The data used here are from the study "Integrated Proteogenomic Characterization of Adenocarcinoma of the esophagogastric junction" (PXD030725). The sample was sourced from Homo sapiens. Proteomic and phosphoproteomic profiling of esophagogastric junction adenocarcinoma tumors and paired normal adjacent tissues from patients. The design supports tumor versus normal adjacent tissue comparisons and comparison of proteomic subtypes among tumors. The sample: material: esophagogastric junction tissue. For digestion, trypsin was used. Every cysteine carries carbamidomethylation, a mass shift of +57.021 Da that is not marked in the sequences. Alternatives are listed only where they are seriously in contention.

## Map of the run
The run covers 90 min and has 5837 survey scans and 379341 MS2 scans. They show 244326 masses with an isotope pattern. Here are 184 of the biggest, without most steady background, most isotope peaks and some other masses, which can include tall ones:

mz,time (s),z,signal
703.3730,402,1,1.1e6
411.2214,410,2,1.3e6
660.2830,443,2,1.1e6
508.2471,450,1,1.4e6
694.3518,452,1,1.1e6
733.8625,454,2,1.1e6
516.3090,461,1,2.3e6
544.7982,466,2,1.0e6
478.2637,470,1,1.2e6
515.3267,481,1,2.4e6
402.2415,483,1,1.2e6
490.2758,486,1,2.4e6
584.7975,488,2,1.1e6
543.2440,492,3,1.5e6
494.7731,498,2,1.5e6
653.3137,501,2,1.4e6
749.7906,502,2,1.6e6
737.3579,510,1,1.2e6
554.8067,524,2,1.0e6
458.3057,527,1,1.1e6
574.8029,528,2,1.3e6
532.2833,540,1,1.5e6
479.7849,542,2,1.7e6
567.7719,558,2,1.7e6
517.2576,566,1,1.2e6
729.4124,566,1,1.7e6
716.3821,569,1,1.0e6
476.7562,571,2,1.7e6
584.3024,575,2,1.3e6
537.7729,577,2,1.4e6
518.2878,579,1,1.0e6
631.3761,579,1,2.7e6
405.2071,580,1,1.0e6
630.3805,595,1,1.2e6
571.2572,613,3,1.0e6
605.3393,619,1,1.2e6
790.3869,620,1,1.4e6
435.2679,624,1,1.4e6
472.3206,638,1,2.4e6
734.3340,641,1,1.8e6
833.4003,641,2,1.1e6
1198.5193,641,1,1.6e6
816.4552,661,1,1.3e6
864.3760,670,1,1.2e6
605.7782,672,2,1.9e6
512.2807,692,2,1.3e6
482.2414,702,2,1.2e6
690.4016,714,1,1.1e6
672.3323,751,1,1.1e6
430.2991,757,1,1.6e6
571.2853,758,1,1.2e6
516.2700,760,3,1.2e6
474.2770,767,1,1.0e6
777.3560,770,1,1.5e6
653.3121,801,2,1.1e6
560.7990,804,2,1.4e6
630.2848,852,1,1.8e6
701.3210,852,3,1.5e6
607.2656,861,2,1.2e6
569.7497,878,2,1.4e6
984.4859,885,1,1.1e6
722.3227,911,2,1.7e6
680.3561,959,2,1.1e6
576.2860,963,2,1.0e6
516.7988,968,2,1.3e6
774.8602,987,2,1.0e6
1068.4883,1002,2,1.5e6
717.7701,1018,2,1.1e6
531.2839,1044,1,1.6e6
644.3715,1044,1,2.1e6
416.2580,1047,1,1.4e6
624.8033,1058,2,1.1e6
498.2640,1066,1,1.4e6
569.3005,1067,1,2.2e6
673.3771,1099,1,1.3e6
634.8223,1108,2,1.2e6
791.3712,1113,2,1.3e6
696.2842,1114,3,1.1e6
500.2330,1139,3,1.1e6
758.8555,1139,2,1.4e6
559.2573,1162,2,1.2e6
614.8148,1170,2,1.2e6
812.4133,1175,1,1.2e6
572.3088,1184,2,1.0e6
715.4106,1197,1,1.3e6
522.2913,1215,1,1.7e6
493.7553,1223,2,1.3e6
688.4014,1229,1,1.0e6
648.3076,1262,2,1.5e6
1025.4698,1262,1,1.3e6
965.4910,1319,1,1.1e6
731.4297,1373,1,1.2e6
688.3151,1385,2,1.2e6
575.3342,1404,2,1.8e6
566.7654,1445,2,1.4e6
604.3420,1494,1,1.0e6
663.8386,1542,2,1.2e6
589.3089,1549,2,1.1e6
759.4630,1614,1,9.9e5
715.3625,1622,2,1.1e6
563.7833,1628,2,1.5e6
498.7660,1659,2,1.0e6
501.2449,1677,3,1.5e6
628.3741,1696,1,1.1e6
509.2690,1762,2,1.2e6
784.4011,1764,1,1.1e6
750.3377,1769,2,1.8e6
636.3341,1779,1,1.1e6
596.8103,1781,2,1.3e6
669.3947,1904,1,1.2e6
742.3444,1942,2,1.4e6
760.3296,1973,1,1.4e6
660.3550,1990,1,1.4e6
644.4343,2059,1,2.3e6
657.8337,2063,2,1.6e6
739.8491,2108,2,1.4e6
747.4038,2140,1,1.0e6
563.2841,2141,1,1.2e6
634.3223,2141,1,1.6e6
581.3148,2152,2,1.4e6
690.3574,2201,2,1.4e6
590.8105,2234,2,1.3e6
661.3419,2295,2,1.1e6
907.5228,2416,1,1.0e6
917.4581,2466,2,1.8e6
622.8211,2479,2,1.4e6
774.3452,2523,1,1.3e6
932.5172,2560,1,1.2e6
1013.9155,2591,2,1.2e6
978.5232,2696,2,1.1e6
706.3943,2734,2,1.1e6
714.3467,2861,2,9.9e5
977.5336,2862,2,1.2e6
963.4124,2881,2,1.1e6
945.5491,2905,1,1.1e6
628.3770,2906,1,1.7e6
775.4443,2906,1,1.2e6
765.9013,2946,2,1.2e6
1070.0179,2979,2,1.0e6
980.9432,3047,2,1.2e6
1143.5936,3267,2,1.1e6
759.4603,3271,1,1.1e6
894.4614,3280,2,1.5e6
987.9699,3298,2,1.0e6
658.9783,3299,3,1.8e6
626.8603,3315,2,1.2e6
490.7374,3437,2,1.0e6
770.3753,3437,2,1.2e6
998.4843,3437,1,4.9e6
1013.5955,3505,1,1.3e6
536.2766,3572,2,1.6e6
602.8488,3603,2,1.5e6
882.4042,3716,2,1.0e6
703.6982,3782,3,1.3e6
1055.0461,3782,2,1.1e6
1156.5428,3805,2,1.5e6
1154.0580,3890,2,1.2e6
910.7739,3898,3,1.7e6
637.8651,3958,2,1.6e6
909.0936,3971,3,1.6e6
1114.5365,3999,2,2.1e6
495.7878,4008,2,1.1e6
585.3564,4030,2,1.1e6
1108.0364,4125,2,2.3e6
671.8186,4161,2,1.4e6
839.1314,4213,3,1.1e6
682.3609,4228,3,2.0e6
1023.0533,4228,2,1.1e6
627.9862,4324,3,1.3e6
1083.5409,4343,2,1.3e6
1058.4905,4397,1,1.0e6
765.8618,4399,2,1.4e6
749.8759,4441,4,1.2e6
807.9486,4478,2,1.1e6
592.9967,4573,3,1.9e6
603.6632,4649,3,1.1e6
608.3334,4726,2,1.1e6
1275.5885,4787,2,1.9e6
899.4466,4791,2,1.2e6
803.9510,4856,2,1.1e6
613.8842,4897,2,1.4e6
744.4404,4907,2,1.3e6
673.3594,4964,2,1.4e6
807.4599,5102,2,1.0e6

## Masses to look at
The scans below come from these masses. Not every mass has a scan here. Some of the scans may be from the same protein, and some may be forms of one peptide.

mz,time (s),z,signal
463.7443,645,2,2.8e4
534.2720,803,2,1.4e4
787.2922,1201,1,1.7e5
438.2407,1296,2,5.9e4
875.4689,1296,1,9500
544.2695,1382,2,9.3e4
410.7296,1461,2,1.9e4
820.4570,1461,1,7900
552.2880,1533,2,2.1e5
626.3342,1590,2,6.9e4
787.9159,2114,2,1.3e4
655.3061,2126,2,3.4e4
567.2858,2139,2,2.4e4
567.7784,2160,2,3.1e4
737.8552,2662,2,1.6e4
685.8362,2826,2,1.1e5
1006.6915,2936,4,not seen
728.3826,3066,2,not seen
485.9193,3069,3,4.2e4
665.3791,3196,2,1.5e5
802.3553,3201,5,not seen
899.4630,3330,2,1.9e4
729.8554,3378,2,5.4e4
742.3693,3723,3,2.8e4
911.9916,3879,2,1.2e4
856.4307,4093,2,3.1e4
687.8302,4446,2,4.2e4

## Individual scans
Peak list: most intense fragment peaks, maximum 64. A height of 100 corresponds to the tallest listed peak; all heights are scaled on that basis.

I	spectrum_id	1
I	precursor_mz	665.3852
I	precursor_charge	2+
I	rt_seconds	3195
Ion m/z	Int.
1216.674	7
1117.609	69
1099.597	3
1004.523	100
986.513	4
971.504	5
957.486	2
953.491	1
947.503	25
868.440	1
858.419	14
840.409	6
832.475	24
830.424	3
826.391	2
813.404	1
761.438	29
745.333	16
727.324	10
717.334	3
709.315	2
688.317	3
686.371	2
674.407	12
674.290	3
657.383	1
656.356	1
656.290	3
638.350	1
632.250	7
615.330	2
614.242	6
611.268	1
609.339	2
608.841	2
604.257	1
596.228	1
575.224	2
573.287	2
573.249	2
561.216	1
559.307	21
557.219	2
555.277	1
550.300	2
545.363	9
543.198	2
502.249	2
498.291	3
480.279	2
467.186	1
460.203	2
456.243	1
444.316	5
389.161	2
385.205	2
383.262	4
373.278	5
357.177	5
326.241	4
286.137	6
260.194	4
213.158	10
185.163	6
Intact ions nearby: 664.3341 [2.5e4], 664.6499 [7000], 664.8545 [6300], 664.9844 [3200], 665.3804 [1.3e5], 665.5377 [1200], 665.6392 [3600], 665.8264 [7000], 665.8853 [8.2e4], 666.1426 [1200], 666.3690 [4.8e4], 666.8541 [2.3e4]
Fragment assignments: y2 +LK = 260.194 | y3 +L = 373.278 | y4 +A = 444.316 | y5 +T = 545.363 | y6 +E = 674.407 | y7 +S = 761.438 | y8 +A = 832.475 | y9 +D = 947.503 | y10 +G = 1004.523 | y11 +I = 1117.609 | y11(2+) = 559.307 | y12 +V = 1216.674 | y12(2+) = 608.841 | b2 +IV = 213.158 | b3 +I = 326.241 | b4 +G = 383.262 | b5 +D = 498.291 | b7 +AS = 656.356 | b10 +ETA = 957.486 | y6-NH3 = 657.383 | y10-H2O = 986.513 | y11-H2O = 1099.597 | y11-H2O(2+) = 550.300 | b5-H2O = 480.279 | b7-H2O = 638.350 | b9-H2O = 868.440 | a2 = 185.163 | int. IGD = 286.137 | int. IGDA = 357.177 | int. VIGD = 385.205 | y12(2+) isotope = 609.339
Sequence: IVIGDASETALLK (prob. 0.99)
Source protein: Potassium-transporting ATPase alpha chain 1 (ATP4A, P20648)

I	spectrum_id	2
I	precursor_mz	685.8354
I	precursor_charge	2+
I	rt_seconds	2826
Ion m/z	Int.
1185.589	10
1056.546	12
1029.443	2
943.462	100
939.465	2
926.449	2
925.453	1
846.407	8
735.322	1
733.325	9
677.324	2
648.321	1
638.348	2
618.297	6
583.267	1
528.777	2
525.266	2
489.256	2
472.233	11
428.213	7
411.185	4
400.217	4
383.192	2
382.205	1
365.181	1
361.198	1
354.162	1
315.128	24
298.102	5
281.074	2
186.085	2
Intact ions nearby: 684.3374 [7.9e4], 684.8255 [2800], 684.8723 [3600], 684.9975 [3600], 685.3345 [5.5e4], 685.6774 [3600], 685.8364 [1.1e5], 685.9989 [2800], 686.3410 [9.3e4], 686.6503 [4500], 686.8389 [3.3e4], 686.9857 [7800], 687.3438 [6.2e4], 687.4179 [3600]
Fragment assignments: y2 +WR = 361.198 | y3 +Q = 489.256 | y4 +E = 618.297 | y5 +D = 733.325 | y6 +L = 846.407 | y7 +P = 943.462 | y7(2+) = 472.233 | y8 +L = 1056.546 | y8(2+) = 528.777 | y9 +E = 1185.589 | b2 +GQ = 186.085 | b3 +E = 315.128 | b4 +L = 428.213 | b5 +P = 525.266 | b6 +L = 638.348 | y7-H2O = 925.453 | y10-H2O(2+) = 648.321 | b3-NH3 = 298.102 | b4-NH3 = 411.185 | a4 = 400.217 | parent-NH3(2+) = 677.324 | int. PLDEQ = 583.267
Sequence: GQELPLDEQWR (prob. 0.99)
Source protein: Potassium-transporting ATPase alpha chain 1 (ATP4A, P20648)

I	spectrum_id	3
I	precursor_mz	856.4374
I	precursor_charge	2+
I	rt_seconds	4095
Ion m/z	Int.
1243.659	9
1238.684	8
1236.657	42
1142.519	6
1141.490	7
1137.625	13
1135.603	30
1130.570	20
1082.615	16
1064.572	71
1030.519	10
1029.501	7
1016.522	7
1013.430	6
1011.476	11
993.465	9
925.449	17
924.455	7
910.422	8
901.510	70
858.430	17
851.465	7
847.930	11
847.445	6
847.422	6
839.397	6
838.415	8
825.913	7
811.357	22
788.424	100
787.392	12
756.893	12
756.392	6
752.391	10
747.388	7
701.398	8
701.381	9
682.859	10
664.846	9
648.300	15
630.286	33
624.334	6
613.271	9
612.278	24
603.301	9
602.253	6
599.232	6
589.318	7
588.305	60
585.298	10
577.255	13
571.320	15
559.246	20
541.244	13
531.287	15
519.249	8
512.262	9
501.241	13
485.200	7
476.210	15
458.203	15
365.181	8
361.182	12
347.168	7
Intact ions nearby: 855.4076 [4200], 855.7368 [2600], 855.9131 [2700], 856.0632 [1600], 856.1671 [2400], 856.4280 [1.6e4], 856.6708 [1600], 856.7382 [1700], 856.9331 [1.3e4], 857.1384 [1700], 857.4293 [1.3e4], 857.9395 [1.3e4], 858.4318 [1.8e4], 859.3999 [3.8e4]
Fragment assignments: y3 +GER = 361.182 | y5 +GL = 531.287 | y6 +G = 588.305 | y7 +L = 701.398 | y8 +S = 788.424 | y9 +L = 901.510 | y10 +Y = 1064.572 | y11 +A = 1135.603 | y12 +T = 1236.657 | y13(2+) +Q = 682.859 | y14(2+) +F = 756.392 | b4 = 476.210 | b5 +T = 577.255 | b6 +A = 648.300 | b7 +Y = 811.357 | b8 +L = 924.455 | b9 +S = 1011.476 | y14-H2O(2+) = 747.388 | b4-H2O = 458.203 | b5-H2O = 559.246 | b6-H2O = 630.286 | b9-H2O = 993.465 | parent-H2O(2+) = 847.422 | parent-NH3(2+) = 847.930 | int. AFQ = 347.168
Sequence: EAFQTAYLSLGGLGER (prob. 0.99)
Source protein: Potassium-transporting ATPase alpha chain 1 (ATP4A, P20648)

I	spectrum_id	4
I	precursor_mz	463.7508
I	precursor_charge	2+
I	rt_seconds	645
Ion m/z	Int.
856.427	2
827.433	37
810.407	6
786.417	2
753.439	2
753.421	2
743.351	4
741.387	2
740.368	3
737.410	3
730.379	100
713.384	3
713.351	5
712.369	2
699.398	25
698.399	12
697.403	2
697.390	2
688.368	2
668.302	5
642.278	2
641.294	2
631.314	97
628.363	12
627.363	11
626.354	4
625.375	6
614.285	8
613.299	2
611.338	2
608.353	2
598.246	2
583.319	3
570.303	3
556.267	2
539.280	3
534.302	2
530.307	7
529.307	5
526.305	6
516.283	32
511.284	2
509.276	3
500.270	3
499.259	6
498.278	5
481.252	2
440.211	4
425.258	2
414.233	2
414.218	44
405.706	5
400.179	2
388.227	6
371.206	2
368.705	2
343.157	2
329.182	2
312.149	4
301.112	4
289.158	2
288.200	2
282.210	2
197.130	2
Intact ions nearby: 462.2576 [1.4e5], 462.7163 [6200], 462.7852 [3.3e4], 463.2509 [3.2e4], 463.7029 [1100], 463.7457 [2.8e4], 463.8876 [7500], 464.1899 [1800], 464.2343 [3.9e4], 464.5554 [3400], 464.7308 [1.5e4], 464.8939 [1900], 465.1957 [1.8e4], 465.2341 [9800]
Fragment assignments: y2 +NR = 289.158 | y3 +V = 388.227 | y4 +Q = 516.283 | y5 +D = 631.314 | y6 +V = 730.379 | y7 +P = 827.433 | y7(2+) = 414.218 | b2 +VP = 197.130 | b5 +VDQ = 539.280 | y3-NH3 = 371.206 | y4-H2O = 498.278 | y4-NH3 = 499.259 | y5-H2O = 613.299 | y5-NH3 = 614.285 | y6-H2O = 712.369 | y6-NH3 = 713.351 | y7-NH3 = 810.407 | y7-NH3(2+) = 405.706 | a5 = 511.284 | int. VDQ = 343.157 | int. PVDQ = 440.211
Sequence: VPVDQVNR (prob. 0.99)
Source protein: Potassium-transporting ATPase alpha chain 1 (ATP4A, P20648)

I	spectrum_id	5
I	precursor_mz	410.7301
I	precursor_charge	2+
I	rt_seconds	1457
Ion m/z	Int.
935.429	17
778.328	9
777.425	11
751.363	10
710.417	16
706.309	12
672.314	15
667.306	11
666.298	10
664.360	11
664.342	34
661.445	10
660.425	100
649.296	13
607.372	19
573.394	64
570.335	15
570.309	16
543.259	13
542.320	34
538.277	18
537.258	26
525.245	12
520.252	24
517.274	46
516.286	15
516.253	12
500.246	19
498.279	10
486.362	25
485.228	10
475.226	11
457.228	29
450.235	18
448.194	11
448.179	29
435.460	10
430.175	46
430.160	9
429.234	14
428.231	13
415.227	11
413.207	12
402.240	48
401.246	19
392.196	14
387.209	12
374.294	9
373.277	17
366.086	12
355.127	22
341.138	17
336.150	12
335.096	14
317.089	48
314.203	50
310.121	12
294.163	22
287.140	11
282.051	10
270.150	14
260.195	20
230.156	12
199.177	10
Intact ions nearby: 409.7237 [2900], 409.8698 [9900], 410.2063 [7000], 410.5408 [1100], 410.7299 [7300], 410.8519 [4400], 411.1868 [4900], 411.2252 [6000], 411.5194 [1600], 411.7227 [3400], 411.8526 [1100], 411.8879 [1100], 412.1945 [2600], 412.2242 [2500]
Fragment assignments: y2 +IK = 260.195 | y3 +L = 373.277 | y4 +I = 486.362 | y5 +S = 573.394 | y6 +S = 660.425 | b3 +CSS = 335.096 | b4 +I = 448.179 | b3-H2O = 317.089 | b4-H2O = 430.175 | b5-H2O = 543.259 | int. SIL = 314.203
Sequence: CSSILIK (prob. 0.99)
Source protein: Potassium-transporting ATPase alpha chain 1 (ATP4A, P20648)

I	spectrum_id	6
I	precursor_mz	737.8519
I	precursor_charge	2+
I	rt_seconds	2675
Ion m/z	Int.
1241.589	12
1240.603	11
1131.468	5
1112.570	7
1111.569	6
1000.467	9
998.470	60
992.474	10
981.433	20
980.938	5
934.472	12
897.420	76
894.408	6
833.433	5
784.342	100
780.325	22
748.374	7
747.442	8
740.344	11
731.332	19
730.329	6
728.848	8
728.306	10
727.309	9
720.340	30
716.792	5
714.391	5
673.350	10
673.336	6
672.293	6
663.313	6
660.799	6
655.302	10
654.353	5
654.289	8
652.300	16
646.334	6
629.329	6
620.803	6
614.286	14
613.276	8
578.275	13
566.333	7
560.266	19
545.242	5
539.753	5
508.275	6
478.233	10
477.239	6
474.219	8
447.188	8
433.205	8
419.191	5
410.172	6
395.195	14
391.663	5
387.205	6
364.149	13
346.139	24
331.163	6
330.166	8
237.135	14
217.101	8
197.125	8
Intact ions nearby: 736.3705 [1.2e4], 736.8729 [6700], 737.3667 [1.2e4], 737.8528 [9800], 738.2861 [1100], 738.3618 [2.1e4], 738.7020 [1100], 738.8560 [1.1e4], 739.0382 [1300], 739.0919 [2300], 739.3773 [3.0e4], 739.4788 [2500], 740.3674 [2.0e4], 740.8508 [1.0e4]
Fragment assignments: y5 = 613.276 | y6 +N = 727.309 | y7 +G = 784.342 | y8 +L = 897.420 | y9 +T = 998.470 | y10 +L = 1111.569 | y11 +E = 1240.603 | y11(2+) = 620.803 | b3 +FSE = 364.149 | b4 +L = 477.239 | b5 +T = 578.275 | b7 +LG = 748.374 | y7-CH4SO = 720.340 | y9-CH4SO = 934.472 | y9-NH3 = 981.433 | y12-H2O(2+) = 655.302 | b2-H2O = 217.101 | b3-H2O = 346.139 | b5-H2O = 560.266 | b6-H2O = 673.350 | parent-H2O(2+) = 728.848 | int. SEL = 330.166 | y10 isotope = 1112.570
Sequence: FSELTLGNAM[Oxidation]GYR (prob. 0.99)
Source protein: Potassium-transporting ATPase alpha chain 1 (ATP4A, P20648)

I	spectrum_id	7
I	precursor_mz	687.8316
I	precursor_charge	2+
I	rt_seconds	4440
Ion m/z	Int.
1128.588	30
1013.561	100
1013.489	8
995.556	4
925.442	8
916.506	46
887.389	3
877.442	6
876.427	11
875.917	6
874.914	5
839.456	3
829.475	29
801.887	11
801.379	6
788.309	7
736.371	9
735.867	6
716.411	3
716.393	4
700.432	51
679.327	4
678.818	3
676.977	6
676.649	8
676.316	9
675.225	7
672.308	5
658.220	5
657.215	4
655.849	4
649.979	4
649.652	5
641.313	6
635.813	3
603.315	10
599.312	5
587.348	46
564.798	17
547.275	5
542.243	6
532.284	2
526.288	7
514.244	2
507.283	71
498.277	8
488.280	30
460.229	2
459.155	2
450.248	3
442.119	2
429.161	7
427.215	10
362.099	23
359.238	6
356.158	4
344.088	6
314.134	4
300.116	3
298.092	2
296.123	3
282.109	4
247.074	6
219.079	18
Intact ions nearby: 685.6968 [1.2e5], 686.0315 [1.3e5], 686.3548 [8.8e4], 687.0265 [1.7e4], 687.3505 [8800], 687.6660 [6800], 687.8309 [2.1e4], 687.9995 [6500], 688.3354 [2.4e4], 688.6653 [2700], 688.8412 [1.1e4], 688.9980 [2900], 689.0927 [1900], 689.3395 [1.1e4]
Fragment assignments: y3 +ALR = 359.238 | y4 +E = 488.280 | y5 +V = 587.348 | y6 +L = 700.432 | y7 +E = 829.475 | y8 +S = 916.506 | y9 +P = 1013.561 | y9(2+) = 507.283 | y10 +D = 1128.588 | y10(2+) = 564.798 | b2 +DM = 247.074 | b3 +D = 362.099 | b4 +P = 459.155 | b6 +SE = 675.225 | b7 +L = 788.309 | y8-NH3(2+) = 450.248 | y9-H2O = 995.556 | y9-H2O(2+) = 498.277 | b3-H2O = 344.088 | b6-H2O = 657.215 | a2 = 219.079 | parent-H2O(2+) = 678.818 | int. DPS-H2O = 282.109 | int. PSE-H2O = 296.123 | int. DPS = 300.116 | int. PSE = 314.134 | int. PSEL = 427.215 | int. DPSE = 429.161 | int. PSELV = 526.288
Sequence: DMDPSELVEALR (prob. 0.99)
Source protein: Potassium-transporting ATPase alpha chain 1 (ATP4A, P20648)

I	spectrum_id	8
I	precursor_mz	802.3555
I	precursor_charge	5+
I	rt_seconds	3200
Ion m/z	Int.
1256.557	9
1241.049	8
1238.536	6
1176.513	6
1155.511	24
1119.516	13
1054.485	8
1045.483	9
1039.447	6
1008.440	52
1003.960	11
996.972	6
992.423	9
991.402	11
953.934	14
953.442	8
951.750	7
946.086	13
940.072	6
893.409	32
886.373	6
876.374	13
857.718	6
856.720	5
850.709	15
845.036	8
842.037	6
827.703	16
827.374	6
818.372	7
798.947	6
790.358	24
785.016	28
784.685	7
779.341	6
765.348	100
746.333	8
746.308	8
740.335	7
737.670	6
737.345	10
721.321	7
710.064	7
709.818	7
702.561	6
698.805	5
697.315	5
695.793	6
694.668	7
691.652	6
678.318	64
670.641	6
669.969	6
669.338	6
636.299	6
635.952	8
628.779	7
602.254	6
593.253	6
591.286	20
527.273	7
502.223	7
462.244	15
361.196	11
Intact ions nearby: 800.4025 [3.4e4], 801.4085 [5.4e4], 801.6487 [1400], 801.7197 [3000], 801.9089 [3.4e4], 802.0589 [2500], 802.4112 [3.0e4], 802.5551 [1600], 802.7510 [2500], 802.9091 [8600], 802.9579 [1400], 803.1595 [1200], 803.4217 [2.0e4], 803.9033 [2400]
Fragment assignments: y2 +WR = 361.196 | y3 +T = 462.244 | y4 +E = 591.286 | y5 +S = 678.318 | y6 +S = 765.348 | y7 +Q = 893.409 | y8 +D = 1008.440 | y9 +F = 1155.511 | y10 +T = 1256.557 | y10(2+) = 628.779 | y12(2+) +GQ = 721.321 | y15(2+) +DQS = 886.373 | b6 = 669.338 | b16(2+) = 953.442 | b16(3+) = 635.952 | b17(2+) +T = 1003.960 | b18(2+) +T = 1054.485 | b19(3+) +E = 746.333 | b20(2+) +D = 1176.513 | b20(3+) = 784.685 | b21(3+) +Q = 827.374 | b25(3+) = 951.750 | y7-NH3 = 876.374 | y8-NH3 = 991.402 | y10-H2O = 1238.536 | y17-H2O(2+) = 992.423 | b18-H2O(2+) = 1045.483 | parent-NH3(5+) = 798.947 | b21(3+) isotope = 827.703
Sequence: MTVSHLWFDNHIHTADTTEDQSGQTFDQSSETWR (prob. 0.99)
Source protein: Potassium-transporting ATPase alpha chain 1 (ATP4A, P20648)

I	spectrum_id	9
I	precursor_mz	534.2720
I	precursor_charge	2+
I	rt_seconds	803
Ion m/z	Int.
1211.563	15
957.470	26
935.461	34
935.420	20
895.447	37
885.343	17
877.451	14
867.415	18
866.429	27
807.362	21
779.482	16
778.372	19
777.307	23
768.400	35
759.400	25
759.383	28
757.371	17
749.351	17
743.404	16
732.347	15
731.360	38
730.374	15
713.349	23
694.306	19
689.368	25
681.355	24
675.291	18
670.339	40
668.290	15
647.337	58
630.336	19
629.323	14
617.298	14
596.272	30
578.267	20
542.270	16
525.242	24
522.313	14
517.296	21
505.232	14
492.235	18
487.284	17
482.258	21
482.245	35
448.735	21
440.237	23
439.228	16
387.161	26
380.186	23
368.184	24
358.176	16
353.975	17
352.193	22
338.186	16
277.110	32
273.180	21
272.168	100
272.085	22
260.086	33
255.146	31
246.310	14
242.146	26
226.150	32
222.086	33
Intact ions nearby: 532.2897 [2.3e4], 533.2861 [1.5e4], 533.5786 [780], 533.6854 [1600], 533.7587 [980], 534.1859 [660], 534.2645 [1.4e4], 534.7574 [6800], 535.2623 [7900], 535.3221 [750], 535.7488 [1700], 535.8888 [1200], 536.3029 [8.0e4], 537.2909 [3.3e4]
Fragment assignments: y2 +PR = 272.168 | y5 +LED = 629.323 | y6 +T = 730.374 | y7 +H = 867.415 | b3 +SIH = 338.186 | b4 +T = 439.228 | b6 +LE = 681.355 | y2-NH3 = 255.146 | y6-NH3 = 713.349 | y8-NH3(2+) = 482.245 | b7-H2O = 778.372 | int. IHT = 352.193
Sequence: SIHTLEDPR (prob. 0.98)
Source protein: Potassium-transporting ATPase alpha chain 1 (ATP4A, P20648)

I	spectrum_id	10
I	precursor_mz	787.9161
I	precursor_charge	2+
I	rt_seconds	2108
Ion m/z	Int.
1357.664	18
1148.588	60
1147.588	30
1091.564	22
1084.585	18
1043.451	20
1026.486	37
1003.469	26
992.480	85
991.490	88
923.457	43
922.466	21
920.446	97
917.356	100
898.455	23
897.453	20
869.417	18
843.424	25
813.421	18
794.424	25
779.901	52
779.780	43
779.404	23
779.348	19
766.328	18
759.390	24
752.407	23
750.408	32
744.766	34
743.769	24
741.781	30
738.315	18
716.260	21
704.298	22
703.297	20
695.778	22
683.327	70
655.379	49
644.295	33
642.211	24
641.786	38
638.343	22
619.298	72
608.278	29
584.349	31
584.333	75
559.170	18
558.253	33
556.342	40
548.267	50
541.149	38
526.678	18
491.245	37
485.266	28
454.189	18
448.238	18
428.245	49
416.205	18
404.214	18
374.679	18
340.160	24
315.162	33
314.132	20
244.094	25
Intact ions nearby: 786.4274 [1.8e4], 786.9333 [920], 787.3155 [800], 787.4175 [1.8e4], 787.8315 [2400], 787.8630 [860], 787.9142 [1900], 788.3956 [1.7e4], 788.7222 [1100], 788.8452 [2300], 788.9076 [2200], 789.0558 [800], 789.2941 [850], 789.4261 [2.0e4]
Fragment assignments: y4 = 404.214 | y5 +S = 491.245 | y6 +G = 548.267 | y7 +A = 619.298 | y10 +MGI = 920.446 | y11 +A = 991.490 | y13 +GV = 1147.588 | b3 +KAD = 315.162 | b4 +I = 428.245 | b5 +G = 485.266 | b6 +V = 584.333 | b7 +A = 655.379 | b9 +MG = 843.424 | b12 +IAG = 1084.585 | b15 +SDA = 1357.664 | b7-NH3 = 638.343 | a6 = 556.342 | parent-NH3(2+) = 779.404
Sequence: KADIGVAMGIAGSDAAK (prob. 0.99)
Source protein: Potassium-transporting ATPase alpha chain 1 (ATP4A, P20648)

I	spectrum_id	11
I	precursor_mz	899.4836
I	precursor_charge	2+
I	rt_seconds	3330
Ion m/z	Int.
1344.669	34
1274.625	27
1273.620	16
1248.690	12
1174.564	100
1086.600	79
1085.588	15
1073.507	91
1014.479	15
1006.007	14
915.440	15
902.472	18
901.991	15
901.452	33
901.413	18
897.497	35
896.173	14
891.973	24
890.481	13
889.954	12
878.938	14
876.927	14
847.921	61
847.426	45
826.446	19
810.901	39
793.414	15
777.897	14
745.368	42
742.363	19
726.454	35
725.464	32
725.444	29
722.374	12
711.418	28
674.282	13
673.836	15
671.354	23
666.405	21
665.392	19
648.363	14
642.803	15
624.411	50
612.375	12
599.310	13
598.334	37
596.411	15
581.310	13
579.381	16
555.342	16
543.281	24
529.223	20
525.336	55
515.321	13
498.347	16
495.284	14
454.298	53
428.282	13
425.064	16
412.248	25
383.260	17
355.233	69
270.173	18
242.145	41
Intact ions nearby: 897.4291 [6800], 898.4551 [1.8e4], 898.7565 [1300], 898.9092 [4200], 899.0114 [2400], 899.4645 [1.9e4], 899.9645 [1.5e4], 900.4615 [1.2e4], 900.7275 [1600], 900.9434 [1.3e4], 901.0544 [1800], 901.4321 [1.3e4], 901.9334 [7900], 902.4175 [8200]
Fragment assignments: y4 = 428.282 | y5 +S = 515.321 | y7 +N[Deamidated]D = 745.368 | y9 +GV = 901.452 | y11 +GD = 1073.507 | y12 +T = 1174.564 | y13 +V = 1273.620 | y14 +A = 1344.669 | y15(2+) +V = 722.374 | b3 +LGA = 242.145 | b4 +I = 355.233 | b5 +V = 454.298 | b6 +A = 525.336 | b7 +V = 624.411 | b8 +T = 725.464 | b10 +GD = 897.497 | y8-H2O = 826.446 | a7 = 596.411 | parent-H2O(2+) = 890.481
Sequence: LGAIVAVTGDGVN[Deamidated]DSPALK (prob. 0.95)
Source protein: Potassium-transporting ATPase alpha chain 1 (ATP4A, P20648)

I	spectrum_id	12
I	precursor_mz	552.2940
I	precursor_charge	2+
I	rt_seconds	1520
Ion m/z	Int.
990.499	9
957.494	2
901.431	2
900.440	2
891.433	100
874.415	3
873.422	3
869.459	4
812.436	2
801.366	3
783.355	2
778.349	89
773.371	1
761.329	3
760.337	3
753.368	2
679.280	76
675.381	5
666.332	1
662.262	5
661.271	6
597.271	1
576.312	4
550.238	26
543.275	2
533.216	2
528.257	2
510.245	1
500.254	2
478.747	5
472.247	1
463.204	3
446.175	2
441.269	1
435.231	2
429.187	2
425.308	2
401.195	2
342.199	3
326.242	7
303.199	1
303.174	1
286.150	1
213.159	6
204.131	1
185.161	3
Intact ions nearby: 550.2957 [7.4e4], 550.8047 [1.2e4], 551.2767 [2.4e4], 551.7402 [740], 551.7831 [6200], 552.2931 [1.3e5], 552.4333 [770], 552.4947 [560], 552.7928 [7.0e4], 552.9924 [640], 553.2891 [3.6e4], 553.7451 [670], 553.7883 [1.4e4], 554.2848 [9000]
Fragment assignments: y2 +QR = 303.174 | y3 +C = 463.204 | y4 +S = 550.238 | y5 +E = 679.280 | y6 +V = 778.349 | y7 +I = 891.433 | y8 +V = 990.499 | b2 +LV = 213.159 | b3 +I = 326.242 | b4 +V = 425.308 | y2-NH3 = 286.150 | y3-NH3 = 446.175 | y4-NH3 = 533.216 | y5-H2O = 661.271 | y6-H2O = 760.337 | y6-NH3 = 761.329 | y7-H2O = 873.422 | a2 = 185.161 | int. IVE = 342.199 | int. VIVE = 441.269
Sequence: LVIVESCQR (prob. 0.99)
Source protein: Potassium-transporting ATPase alpha chain 1 (ATP4A, P20648)

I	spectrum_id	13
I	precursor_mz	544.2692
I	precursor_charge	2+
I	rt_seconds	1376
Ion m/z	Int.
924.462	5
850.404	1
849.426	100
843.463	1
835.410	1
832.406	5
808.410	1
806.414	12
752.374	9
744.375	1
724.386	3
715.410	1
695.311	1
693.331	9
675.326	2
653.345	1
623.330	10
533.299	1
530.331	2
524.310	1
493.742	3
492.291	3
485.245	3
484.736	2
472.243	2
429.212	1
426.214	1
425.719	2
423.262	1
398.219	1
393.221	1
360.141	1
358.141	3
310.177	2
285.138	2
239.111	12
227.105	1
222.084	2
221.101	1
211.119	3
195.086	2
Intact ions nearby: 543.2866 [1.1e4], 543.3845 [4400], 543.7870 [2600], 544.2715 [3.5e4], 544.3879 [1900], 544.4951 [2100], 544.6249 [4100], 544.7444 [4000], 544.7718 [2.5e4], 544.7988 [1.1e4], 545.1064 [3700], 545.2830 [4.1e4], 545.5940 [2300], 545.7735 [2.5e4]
Fragment assignments: y3 +FAR = 393.221 | y4 +V = 492.291 | y5 +M = 623.330 | y6 +E = 752.374 | y7 +P = 849.426 | y8(2+) +H = 493.742 | b2 +TH = 239.111 | b6 = 695.311 | y7-NH3 = 832.406 | y8-H2O(2+) = 484.736 | b2-H2O = 221.101 | a2 = 211.119 | int. PEM = 358.141
Sequence: THPEMVFAR (prob. 0.99)
Source protein: Potassium-transporting ATPase alpha chain 1 (ATP4A, P20648)

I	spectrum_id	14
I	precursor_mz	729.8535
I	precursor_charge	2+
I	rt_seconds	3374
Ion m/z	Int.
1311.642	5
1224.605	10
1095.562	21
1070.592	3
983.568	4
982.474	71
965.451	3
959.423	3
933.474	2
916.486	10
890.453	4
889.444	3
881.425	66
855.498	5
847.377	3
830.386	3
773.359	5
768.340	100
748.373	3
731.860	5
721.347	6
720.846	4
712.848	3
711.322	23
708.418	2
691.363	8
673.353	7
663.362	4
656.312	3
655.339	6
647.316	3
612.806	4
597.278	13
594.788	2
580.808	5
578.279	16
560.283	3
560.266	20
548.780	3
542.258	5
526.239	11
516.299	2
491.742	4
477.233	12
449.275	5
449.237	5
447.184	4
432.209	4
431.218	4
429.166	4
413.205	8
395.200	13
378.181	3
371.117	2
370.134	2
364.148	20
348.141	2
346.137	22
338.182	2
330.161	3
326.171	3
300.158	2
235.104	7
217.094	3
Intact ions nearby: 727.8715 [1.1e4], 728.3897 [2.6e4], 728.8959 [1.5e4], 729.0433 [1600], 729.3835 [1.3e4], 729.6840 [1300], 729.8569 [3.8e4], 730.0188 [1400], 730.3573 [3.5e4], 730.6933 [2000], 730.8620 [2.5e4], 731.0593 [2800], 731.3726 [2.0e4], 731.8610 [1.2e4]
Compared with scan 6, this peptide measures about 16.00 Da lighter. The peaks in common include that scan's b3, b4 and b5. Shifted by that mass: scan 6's y5 to 597.278, y6 to 711.322, y7 to 768.340, y8 to 881.425, y9 to 982.474.
Fragment assignments: y2 +YR = 338.182 | y3 +G = 395.200 | y4 +M = 526.239 | y5 +A = 597.278 | y6 +N = 711.322 | y7 +G = 768.340 | y8 +L = 881.425 | y9 +T = 982.474 | y9(2+) = 491.742 | y10 +L = 1095.562 | y11 +E = 1224.605 | y11(2+) = 612.806 | y12 +S = 1311.642 | y12(2+) = 656.312 | b2 +FS = 235.104 | b3 +E = 364.148 | b4 +L = 477.233 | b5 +T = 578.279 | b6 +L = 691.363 | b9 +GNA = 933.474 | y3-NH3 = 378.181 | y9-NH3 = 965.451 | y12-H2O(2+) = 647.316 | b2-H2O = 217.094 | b3-H2O = 346.137 | b5-H2O = 560.266 | b6-H2O = 673.353 | a4 = 449.237 | parent-H2O(2+) = 720.846 | parent-NH3(2+) = 721.347
Sequence: FSELTLGNAMGYR (prob. 0.99)
Source protein: Potassium-transporting ATPase alpha chain 1 (ATP4A, P20648)

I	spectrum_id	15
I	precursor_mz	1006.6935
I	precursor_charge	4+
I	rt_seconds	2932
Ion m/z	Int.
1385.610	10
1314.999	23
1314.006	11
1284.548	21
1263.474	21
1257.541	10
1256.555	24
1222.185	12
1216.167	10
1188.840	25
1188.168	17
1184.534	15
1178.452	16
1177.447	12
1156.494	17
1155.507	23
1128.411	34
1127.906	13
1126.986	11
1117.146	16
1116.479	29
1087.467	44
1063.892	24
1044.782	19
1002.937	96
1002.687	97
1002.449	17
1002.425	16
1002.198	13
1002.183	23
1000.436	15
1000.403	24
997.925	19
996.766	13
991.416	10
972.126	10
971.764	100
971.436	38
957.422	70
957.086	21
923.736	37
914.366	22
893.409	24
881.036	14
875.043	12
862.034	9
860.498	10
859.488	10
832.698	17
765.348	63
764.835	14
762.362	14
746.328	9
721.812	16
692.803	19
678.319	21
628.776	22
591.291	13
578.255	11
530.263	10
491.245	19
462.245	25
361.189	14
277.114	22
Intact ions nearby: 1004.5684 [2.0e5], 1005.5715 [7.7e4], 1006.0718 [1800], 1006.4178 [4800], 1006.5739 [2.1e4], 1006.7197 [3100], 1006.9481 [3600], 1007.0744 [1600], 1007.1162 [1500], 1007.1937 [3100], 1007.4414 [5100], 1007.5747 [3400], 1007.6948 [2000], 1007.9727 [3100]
Relative to scan 8, the neutral mass is about 16.00 Da heavier. Shared peaks include that scan's y3, y4, y5, y6, y7, y9, y10 and y10(2+). Moved by the same mass, divided by the ion's charge: scan 8's b20(2+) to 1184.534, b21(3+) to 832.698, b25(3+) to 957.086.
Fragment assignments: y3 +TWR = 462.245 | y4 +E = 591.291 | y5 +S = 678.319 | y6 +S = 765.348 | y7 +Q = 893.409 | y9 +FD = 1155.507 | y9(2+) = 578.255 | y10 +T = 1256.555 | y10(2+) = 628.776 | y13(2+) +SGQ = 764.835 | b11(2+) = 692.803 | b19(2+) = 1126.986 | b20(2+) +D = 1184.534 | b21(3+) +Q = 832.698 | b25(3+) = 957.086 | b31(3+) = 1188.168 | y8-NH3 = 991.416 | b17-H2O(2+) = 1002.937 | parent-H2O(4+) = 1002.183 | parent-NH3(4+) = 1002.425 | b25(3+) isotope = 957.422
Sequence: M[Oxidation]TVSHLWFDNHIHTADTTEDQSGQTFDQSSETWR (prob. 0.90)
Source protein: Potassium-transporting ATPase alpha chain 1 (ATP4A, P20648)

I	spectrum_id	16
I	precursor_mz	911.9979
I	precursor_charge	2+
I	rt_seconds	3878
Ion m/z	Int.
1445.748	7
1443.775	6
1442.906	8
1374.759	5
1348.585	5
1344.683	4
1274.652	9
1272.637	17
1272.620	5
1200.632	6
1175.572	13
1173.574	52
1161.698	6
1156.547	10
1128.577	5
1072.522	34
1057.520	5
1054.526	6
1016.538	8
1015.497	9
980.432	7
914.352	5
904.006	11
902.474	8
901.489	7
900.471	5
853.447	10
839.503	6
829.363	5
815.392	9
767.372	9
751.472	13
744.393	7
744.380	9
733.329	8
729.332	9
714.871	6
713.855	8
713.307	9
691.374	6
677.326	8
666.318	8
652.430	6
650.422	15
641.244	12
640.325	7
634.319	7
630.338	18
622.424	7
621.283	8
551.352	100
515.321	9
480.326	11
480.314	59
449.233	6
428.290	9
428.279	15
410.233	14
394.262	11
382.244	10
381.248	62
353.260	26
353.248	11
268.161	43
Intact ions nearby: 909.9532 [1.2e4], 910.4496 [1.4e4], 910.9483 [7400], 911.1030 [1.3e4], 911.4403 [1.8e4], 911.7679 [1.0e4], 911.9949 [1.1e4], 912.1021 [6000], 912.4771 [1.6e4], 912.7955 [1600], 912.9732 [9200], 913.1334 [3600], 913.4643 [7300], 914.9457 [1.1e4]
Fragment assignments: y4 = 428.290 | y5 +S = 515.321 | y6 +D = 630.338 | y7 +N = 744.393 | y9 +GV = 900.471 | y10 +D = 1015.497 | y11 +G = 1072.522 | y12 +T = 1173.574 | y13 +V = 1272.637 | b3 +[Delta:H(2)C(2)]-LGA = 268.161 | b4 +I = 381.248 | b5 +V = 480.314 | b6 +A = 551.352 | b7 +V = 650.422 | b8 +T = 751.472 | y11-H2O = 1054.526 | y12-NH3 = 1156.547 | a7 = 622.424
Sequence: [Delta:H(2)C(2)]-LGAIVAVTGDGVNDSPALK (prob. 0.90)
Source protein: Potassium-transporting ATPase alpha chain 1 (ATP4A, P20648)

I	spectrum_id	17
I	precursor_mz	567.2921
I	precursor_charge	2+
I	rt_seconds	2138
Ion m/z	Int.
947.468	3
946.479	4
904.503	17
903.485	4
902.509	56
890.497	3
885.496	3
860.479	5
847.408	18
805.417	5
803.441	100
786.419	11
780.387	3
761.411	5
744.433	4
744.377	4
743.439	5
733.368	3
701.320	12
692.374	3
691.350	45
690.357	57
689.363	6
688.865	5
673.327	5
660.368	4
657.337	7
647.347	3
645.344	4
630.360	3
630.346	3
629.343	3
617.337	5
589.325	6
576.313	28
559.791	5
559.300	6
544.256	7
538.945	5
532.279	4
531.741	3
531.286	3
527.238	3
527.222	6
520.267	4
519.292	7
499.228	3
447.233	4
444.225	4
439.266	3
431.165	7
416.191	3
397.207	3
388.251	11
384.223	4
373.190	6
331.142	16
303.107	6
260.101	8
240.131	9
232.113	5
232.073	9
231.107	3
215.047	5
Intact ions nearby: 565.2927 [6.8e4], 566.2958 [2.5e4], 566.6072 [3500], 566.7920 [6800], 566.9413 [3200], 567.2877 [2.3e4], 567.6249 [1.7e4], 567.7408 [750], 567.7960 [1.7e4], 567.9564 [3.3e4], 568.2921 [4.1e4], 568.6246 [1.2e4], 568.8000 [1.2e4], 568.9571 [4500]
Fragment assignments: y3 +QLK = 388.251 | y4 +M = 519.292 | y5 +G = 576.313 | y6 +N = 690.357 | y7 +I = 803.441 | y8 +V = 902.509 | b2 +AC = 232.073 | b3 +V = 331.142 | b4 +I = 444.225 | y6-NH3 = 673.327 | y7-NH3 = 786.419 | int. CVI = 373.190 | int. VING = 384.223 | int. INGM = 416.191 | int. NGMQ = 431.165
Sequence: ACVINGMQLK (prob. 0.99)
Source protein: Potassium-transporting ATPase alpha chain 1 (ATP4A, P20648)

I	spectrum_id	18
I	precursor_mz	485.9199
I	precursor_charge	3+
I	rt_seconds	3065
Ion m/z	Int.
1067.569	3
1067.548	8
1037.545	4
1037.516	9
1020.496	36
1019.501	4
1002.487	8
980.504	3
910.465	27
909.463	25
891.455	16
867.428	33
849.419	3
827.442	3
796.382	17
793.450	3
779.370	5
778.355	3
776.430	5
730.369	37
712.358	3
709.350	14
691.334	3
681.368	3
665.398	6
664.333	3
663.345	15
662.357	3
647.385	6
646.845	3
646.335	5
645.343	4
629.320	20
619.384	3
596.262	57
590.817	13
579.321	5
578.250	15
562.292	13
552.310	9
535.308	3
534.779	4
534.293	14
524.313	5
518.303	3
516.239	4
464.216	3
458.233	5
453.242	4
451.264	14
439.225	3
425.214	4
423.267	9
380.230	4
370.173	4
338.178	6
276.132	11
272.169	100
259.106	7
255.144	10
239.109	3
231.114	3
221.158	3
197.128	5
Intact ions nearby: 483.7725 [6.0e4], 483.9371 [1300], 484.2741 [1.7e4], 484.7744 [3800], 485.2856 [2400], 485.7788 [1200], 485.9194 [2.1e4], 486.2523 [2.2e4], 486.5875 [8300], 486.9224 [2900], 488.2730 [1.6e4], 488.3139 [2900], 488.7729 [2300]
Relative to scan 9, this peptide measures about 388.21 Da heavier. The peaks in common include scan 9's y2, y5, y6 and y7. Moved by the same mass: that scan's b4 to 827.442 (b7 here).
Fragment assignments: y2 +PR = 272.169 | y4 +ED = 516.239 | y5 +L = 629.320 | y6 +T = 730.369 | y7 +H = 867.428 | y8 +I = 980.504 | y9 +S = 1067.548 | y10(2+) +L = 590.817 | b2 +FQ = 276.132 | b7 = 827.442 | y2-NH3 = 255.144 | y3-NH3 = 370.173 | y6-H2O = 712.358 | y7-H2O = 849.419 | y7-H2O(2+) = 425.214 | y11-NH3(2+) = 646.335 | b2-NH3 = 259.106 | b4-H2O = 458.233 | int. SIH = 338.178 | int. SIHT = 439.225 | int. LSIH = 451.264
Sequence: FQLSIHTLEDPR (prob. 0.99)
Source protein: Potassium-transporting ATPase alpha chain 1 (ATP4A, P20648)

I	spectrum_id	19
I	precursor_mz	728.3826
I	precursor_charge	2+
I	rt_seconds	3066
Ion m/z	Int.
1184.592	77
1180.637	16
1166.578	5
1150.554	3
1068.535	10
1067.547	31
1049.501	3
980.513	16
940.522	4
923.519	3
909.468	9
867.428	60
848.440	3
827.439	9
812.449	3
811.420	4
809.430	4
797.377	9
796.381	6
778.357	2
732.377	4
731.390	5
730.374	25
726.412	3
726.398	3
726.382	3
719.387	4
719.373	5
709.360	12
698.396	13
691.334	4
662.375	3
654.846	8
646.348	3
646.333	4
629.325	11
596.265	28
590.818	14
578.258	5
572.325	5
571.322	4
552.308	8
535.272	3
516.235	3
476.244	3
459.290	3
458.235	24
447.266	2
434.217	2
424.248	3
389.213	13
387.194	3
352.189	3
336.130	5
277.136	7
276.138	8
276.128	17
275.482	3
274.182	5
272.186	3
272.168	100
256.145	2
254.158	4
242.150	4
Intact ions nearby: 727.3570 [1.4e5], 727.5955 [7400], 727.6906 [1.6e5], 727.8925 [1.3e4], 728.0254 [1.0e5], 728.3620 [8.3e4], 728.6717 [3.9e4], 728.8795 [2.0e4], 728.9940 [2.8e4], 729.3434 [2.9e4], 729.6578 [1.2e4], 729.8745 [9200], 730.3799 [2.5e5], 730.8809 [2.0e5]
The same neutral mass as scan 18, in a different charge state and at about the same time. The peaks in common include that scan's y2, y4, y5, y6, y7, y8, y9 and y10(2+).
Fragment assignments: y2 +PR = 272.168 | y3 +D = 387.194 | y4 +E = 516.235 | y5 +L = 629.325 | y6 +T = 730.374 | y7 +H = 867.428 | y7(2+) = 434.217 | y8 +I = 980.513 | y9 +S = 1067.547 | y10 +L = 1180.637 | y10(2+) = 590.818 | y11(2+) +Q = 654.846 | b2 +FQ = 276.138 | b3 +L = 389.213 | b4 +S = 476.244 | b6 +IH = 726.398 | b7 +T = 827.439 | b8 +L = 940.522 | b10 +ED = 1184.592 | y11-NH3(2+) = 646.333 | b4-H2O = 458.235 | b5-H2O = 571.322 | b6-NH3 = 709.360 | b7-H2O = 809.430 | b10-H2O = 1166.578 | a6 = 698.396 | parent-H2O(2+) = 719.373 | int. QL = 242.150
Sequence: FQLSIHTLEDPR (prob. 0.99)
Source protein: Potassium-transporting ATPase alpha chain 1 (ATP4A, P20648)

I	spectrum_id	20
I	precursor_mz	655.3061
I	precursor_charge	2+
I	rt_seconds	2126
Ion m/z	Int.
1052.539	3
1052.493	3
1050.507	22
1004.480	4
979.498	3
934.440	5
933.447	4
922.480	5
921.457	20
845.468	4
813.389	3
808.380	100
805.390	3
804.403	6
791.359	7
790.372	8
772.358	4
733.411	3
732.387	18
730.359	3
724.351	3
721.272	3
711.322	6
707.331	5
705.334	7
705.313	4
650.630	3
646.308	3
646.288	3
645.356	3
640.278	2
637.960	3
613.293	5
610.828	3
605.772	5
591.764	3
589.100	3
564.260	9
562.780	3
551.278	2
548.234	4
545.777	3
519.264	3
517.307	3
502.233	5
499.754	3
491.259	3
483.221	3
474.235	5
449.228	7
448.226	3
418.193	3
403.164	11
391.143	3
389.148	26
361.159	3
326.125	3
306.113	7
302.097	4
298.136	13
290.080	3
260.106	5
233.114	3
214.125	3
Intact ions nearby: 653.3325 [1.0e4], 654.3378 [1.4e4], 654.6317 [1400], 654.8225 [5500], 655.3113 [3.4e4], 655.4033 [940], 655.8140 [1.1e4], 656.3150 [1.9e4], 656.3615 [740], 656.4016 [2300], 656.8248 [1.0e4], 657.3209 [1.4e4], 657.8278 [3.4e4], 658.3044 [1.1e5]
Fragment assignments: y4 = 449.228 | y5 +N[Deamidated] = 564.260 | y6 +F = 711.322 | y7 +P = 808.380 | y8 +I = 921.457 | y9 +E = 1050.507 | y10(2+) +C = 605.772 | b2 +VC = 260.106 | b3 +E = 389.148 | b4 +I = 502.233 | y7-H2O = 790.372 | y7-NH3 = 791.359 | a3 = 361.159 | a4 = 474.235 | parent-H2O(2+) = 646.308 | int. CE = 290.080 | int. CEI = 403.164 | int. PFN[Deamidated]ST = 548.234
Sequence: VCEIPFN[Deamidated]STNK (prob. 0.90); or VCEIPFNSTN[Deamidated]K (prob. 0.10)
Source protein: Potassium-transporting ATPase alpha chain 1 (ATP4A, P20648)

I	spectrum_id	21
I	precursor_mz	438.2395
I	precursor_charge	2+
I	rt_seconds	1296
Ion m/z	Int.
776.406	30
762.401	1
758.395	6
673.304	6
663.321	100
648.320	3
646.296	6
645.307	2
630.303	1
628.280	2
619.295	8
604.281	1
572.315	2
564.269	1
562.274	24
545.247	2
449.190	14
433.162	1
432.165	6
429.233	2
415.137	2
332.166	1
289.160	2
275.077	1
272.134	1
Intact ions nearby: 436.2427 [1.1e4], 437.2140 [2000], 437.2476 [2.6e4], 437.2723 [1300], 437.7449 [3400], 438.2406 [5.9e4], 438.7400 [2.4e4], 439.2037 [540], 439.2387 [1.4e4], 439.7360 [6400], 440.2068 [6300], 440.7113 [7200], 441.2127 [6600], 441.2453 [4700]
Fragment assignments: y2 +NR = 289.160 | y3 +C = 449.190 | y4 +L = 562.274 | y5 +T = 663.321 | y5(2+) = 332.166 | y6 +L = 776.406 | y2-NH3 = 272.134 | y3-NH3 = 432.165 | y4-NH3 = 545.247 | y5-H2O = 645.307 | y5-NH3 = 646.296 | y6-H2O = 758.395 | parent-H2O(2+) = 429.233 | int. CN = 275.077
Sequence: VLTLCNR (prob. 0.99)
Source protein: Potassium-transporting ATPase alpha chain 1 (ATP4A, P20648)

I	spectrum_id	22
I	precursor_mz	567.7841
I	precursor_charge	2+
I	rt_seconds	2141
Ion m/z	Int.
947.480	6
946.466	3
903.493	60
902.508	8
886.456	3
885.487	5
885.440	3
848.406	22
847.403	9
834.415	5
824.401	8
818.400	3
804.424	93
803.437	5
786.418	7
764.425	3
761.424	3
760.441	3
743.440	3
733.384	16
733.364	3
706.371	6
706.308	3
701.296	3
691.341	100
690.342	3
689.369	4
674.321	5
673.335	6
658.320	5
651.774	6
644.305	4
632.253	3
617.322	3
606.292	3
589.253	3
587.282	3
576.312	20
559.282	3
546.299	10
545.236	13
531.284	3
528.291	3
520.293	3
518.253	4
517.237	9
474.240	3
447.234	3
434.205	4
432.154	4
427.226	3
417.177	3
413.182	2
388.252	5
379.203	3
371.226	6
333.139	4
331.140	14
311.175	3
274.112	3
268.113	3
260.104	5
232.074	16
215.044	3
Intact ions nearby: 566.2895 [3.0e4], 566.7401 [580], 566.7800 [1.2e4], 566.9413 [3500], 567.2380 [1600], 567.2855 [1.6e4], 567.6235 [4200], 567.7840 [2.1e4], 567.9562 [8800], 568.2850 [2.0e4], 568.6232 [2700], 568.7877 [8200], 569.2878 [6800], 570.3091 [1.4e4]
Compared with scan 17, the neutral mass is about 0.98 Da heavier. Shared peaks include scan 17's b2, b3, y3 and y5. Shifted by that mass: scan 17's y6 to 691.341, y7 to 804.424, y8 to 903.493.
Fragment assignments: y3 +QLK = 388.252 | y5 +GM = 576.312 | y6 +N[Deamidated] = 691.341 | y7 +I = 804.424 | y8 +V = 903.493 | b2 +AC = 232.074 | b3 +V = 331.140 | y3-NH3 = 371.226 | y6-NH3 = 674.321 | int. CV = 260.104 | int. IN[Deamidated]GM = 417.177 | int. N[Deamidated]GMQ = 432.154
Sequence: ACVIN[Deamidated]GMQLK (prob. 0.99)
Source protein: Potassium-transporting ATPase alpha chain 1 (ATP4A, P20648)

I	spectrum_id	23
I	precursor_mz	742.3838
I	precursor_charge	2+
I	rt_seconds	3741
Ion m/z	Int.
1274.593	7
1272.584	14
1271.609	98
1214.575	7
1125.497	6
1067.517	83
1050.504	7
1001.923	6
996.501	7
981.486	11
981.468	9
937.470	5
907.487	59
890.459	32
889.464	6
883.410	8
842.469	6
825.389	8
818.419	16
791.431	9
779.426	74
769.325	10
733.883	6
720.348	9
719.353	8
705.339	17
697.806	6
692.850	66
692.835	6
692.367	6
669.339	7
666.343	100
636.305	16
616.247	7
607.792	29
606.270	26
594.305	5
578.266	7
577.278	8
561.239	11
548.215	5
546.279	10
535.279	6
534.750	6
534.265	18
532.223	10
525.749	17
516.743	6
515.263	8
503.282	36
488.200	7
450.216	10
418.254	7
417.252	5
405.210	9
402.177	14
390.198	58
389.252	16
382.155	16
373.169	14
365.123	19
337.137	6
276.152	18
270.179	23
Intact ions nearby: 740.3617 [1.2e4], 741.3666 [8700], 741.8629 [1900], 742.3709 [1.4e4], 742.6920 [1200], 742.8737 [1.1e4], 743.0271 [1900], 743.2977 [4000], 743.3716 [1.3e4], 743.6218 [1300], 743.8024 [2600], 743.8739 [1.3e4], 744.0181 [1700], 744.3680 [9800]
Fragment assignments: y2 +EK = 276.152 | y3 +N = 390.198 | y4 +L = 503.282 | y5 +Y = 666.343 | y6 +L = 779.426 | y7 +Q = 907.487 | y8 +C = 1067.517 | y8(2+) = 534.265 | y9 +F = 1214.575 | y9(2+) = 607.792 | y10 +G = 1271.609 | y10(2+) = 636.305 | y11(2+) +L = 692.850 | b3 +VLG = 270.179 | b4 +F = 417.252 | b5 +C = 577.278 | b6 +Q = 705.339 | b7 +L = 818.419 | b8 +Y = 981.486 | y3-NH3 = 373.169 | y7-H2O = 889.464 | y7-NH3 = 890.459 | y8-NH3 = 1050.504 | y8-NH3(2+) = 525.749 | a4 = 389.252 | int. CQL = 402.177 | int. QLY = 405.210
Sequence: VLGFCQLYLNEK (prob. 0.99)
Source protein: Potassium-transporting ATPase alpha chain 1 (ATP4A, P20648)

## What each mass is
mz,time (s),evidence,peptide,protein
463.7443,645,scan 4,VPVDQVNR,ATP4A
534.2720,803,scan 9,SIHTLEDPR,ATP4A
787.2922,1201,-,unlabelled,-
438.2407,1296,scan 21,VLTLCNR,ATP4A
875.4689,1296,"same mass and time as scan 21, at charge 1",VLTLCNR,ATP4A
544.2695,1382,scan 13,THPEMVFAR,ATP4A
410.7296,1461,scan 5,CSSILIK,ATP4A
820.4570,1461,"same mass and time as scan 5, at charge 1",CSSILIK,ATP4A
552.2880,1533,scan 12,LVIVESCQR,ATP4A
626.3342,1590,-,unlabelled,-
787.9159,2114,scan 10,KADIGVAMGIAGSDAAK,ATP4A
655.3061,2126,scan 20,VCEIPFN[Deamidated]STNK (site uncertain),ATP4A
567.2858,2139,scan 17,ACVINGMQLK,ATP4A
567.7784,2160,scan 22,ACVIN[Deamidated]GMQLK,ATP4A
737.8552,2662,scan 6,FSELTLGNAM[Oxidation]GYR,ATP4A
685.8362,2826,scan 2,GQELPLDEQWR,ATP4A
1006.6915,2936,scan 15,M[Oxidation]TVSHLWFDNHIHTADTTEDQSGQTFDQSSETWR,ATP4A
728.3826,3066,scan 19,FQLSIHTLEDPR,ATP4A
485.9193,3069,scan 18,FQLSIHTLEDPR,ATP4A
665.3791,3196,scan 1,IVIGDASETALLK,ATP4A
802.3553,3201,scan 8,MTVSHLWFDNHIHTADTTEDQSGQTFDQSSETWR,ATP4A
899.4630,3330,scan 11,LGAIVAVTGDGVN[Deamidated]DSPALK,ATP4A
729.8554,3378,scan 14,FSELTLGNAMGYR,ATP4A
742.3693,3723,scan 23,VLGFCQLYLNEK,ATP4A
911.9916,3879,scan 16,[Delta:H(2)C(2)]-LGAIVAVTGDGVNDSPALK,ATP4A
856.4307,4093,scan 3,EAFQTAYLSLGGLGER,ATP4A
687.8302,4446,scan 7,DMDPSELVEALR,ATP4A

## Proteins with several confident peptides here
- Scans 1, 2, 3, 4, 5, 6, 7, 8, 9, 10, 11, 12, 13, 14, 15, 16, 17, 18, 19, 20, 21, 22 and 23: 18 peptides of Potassium-transporting ATPase alpha chain 1 (ATP4A, P20648). These scans cover residues 397-430, 435-441, 457-482, 488-510, 529-574, 661-668, 673-703 and 710-754 of its 1035 residues.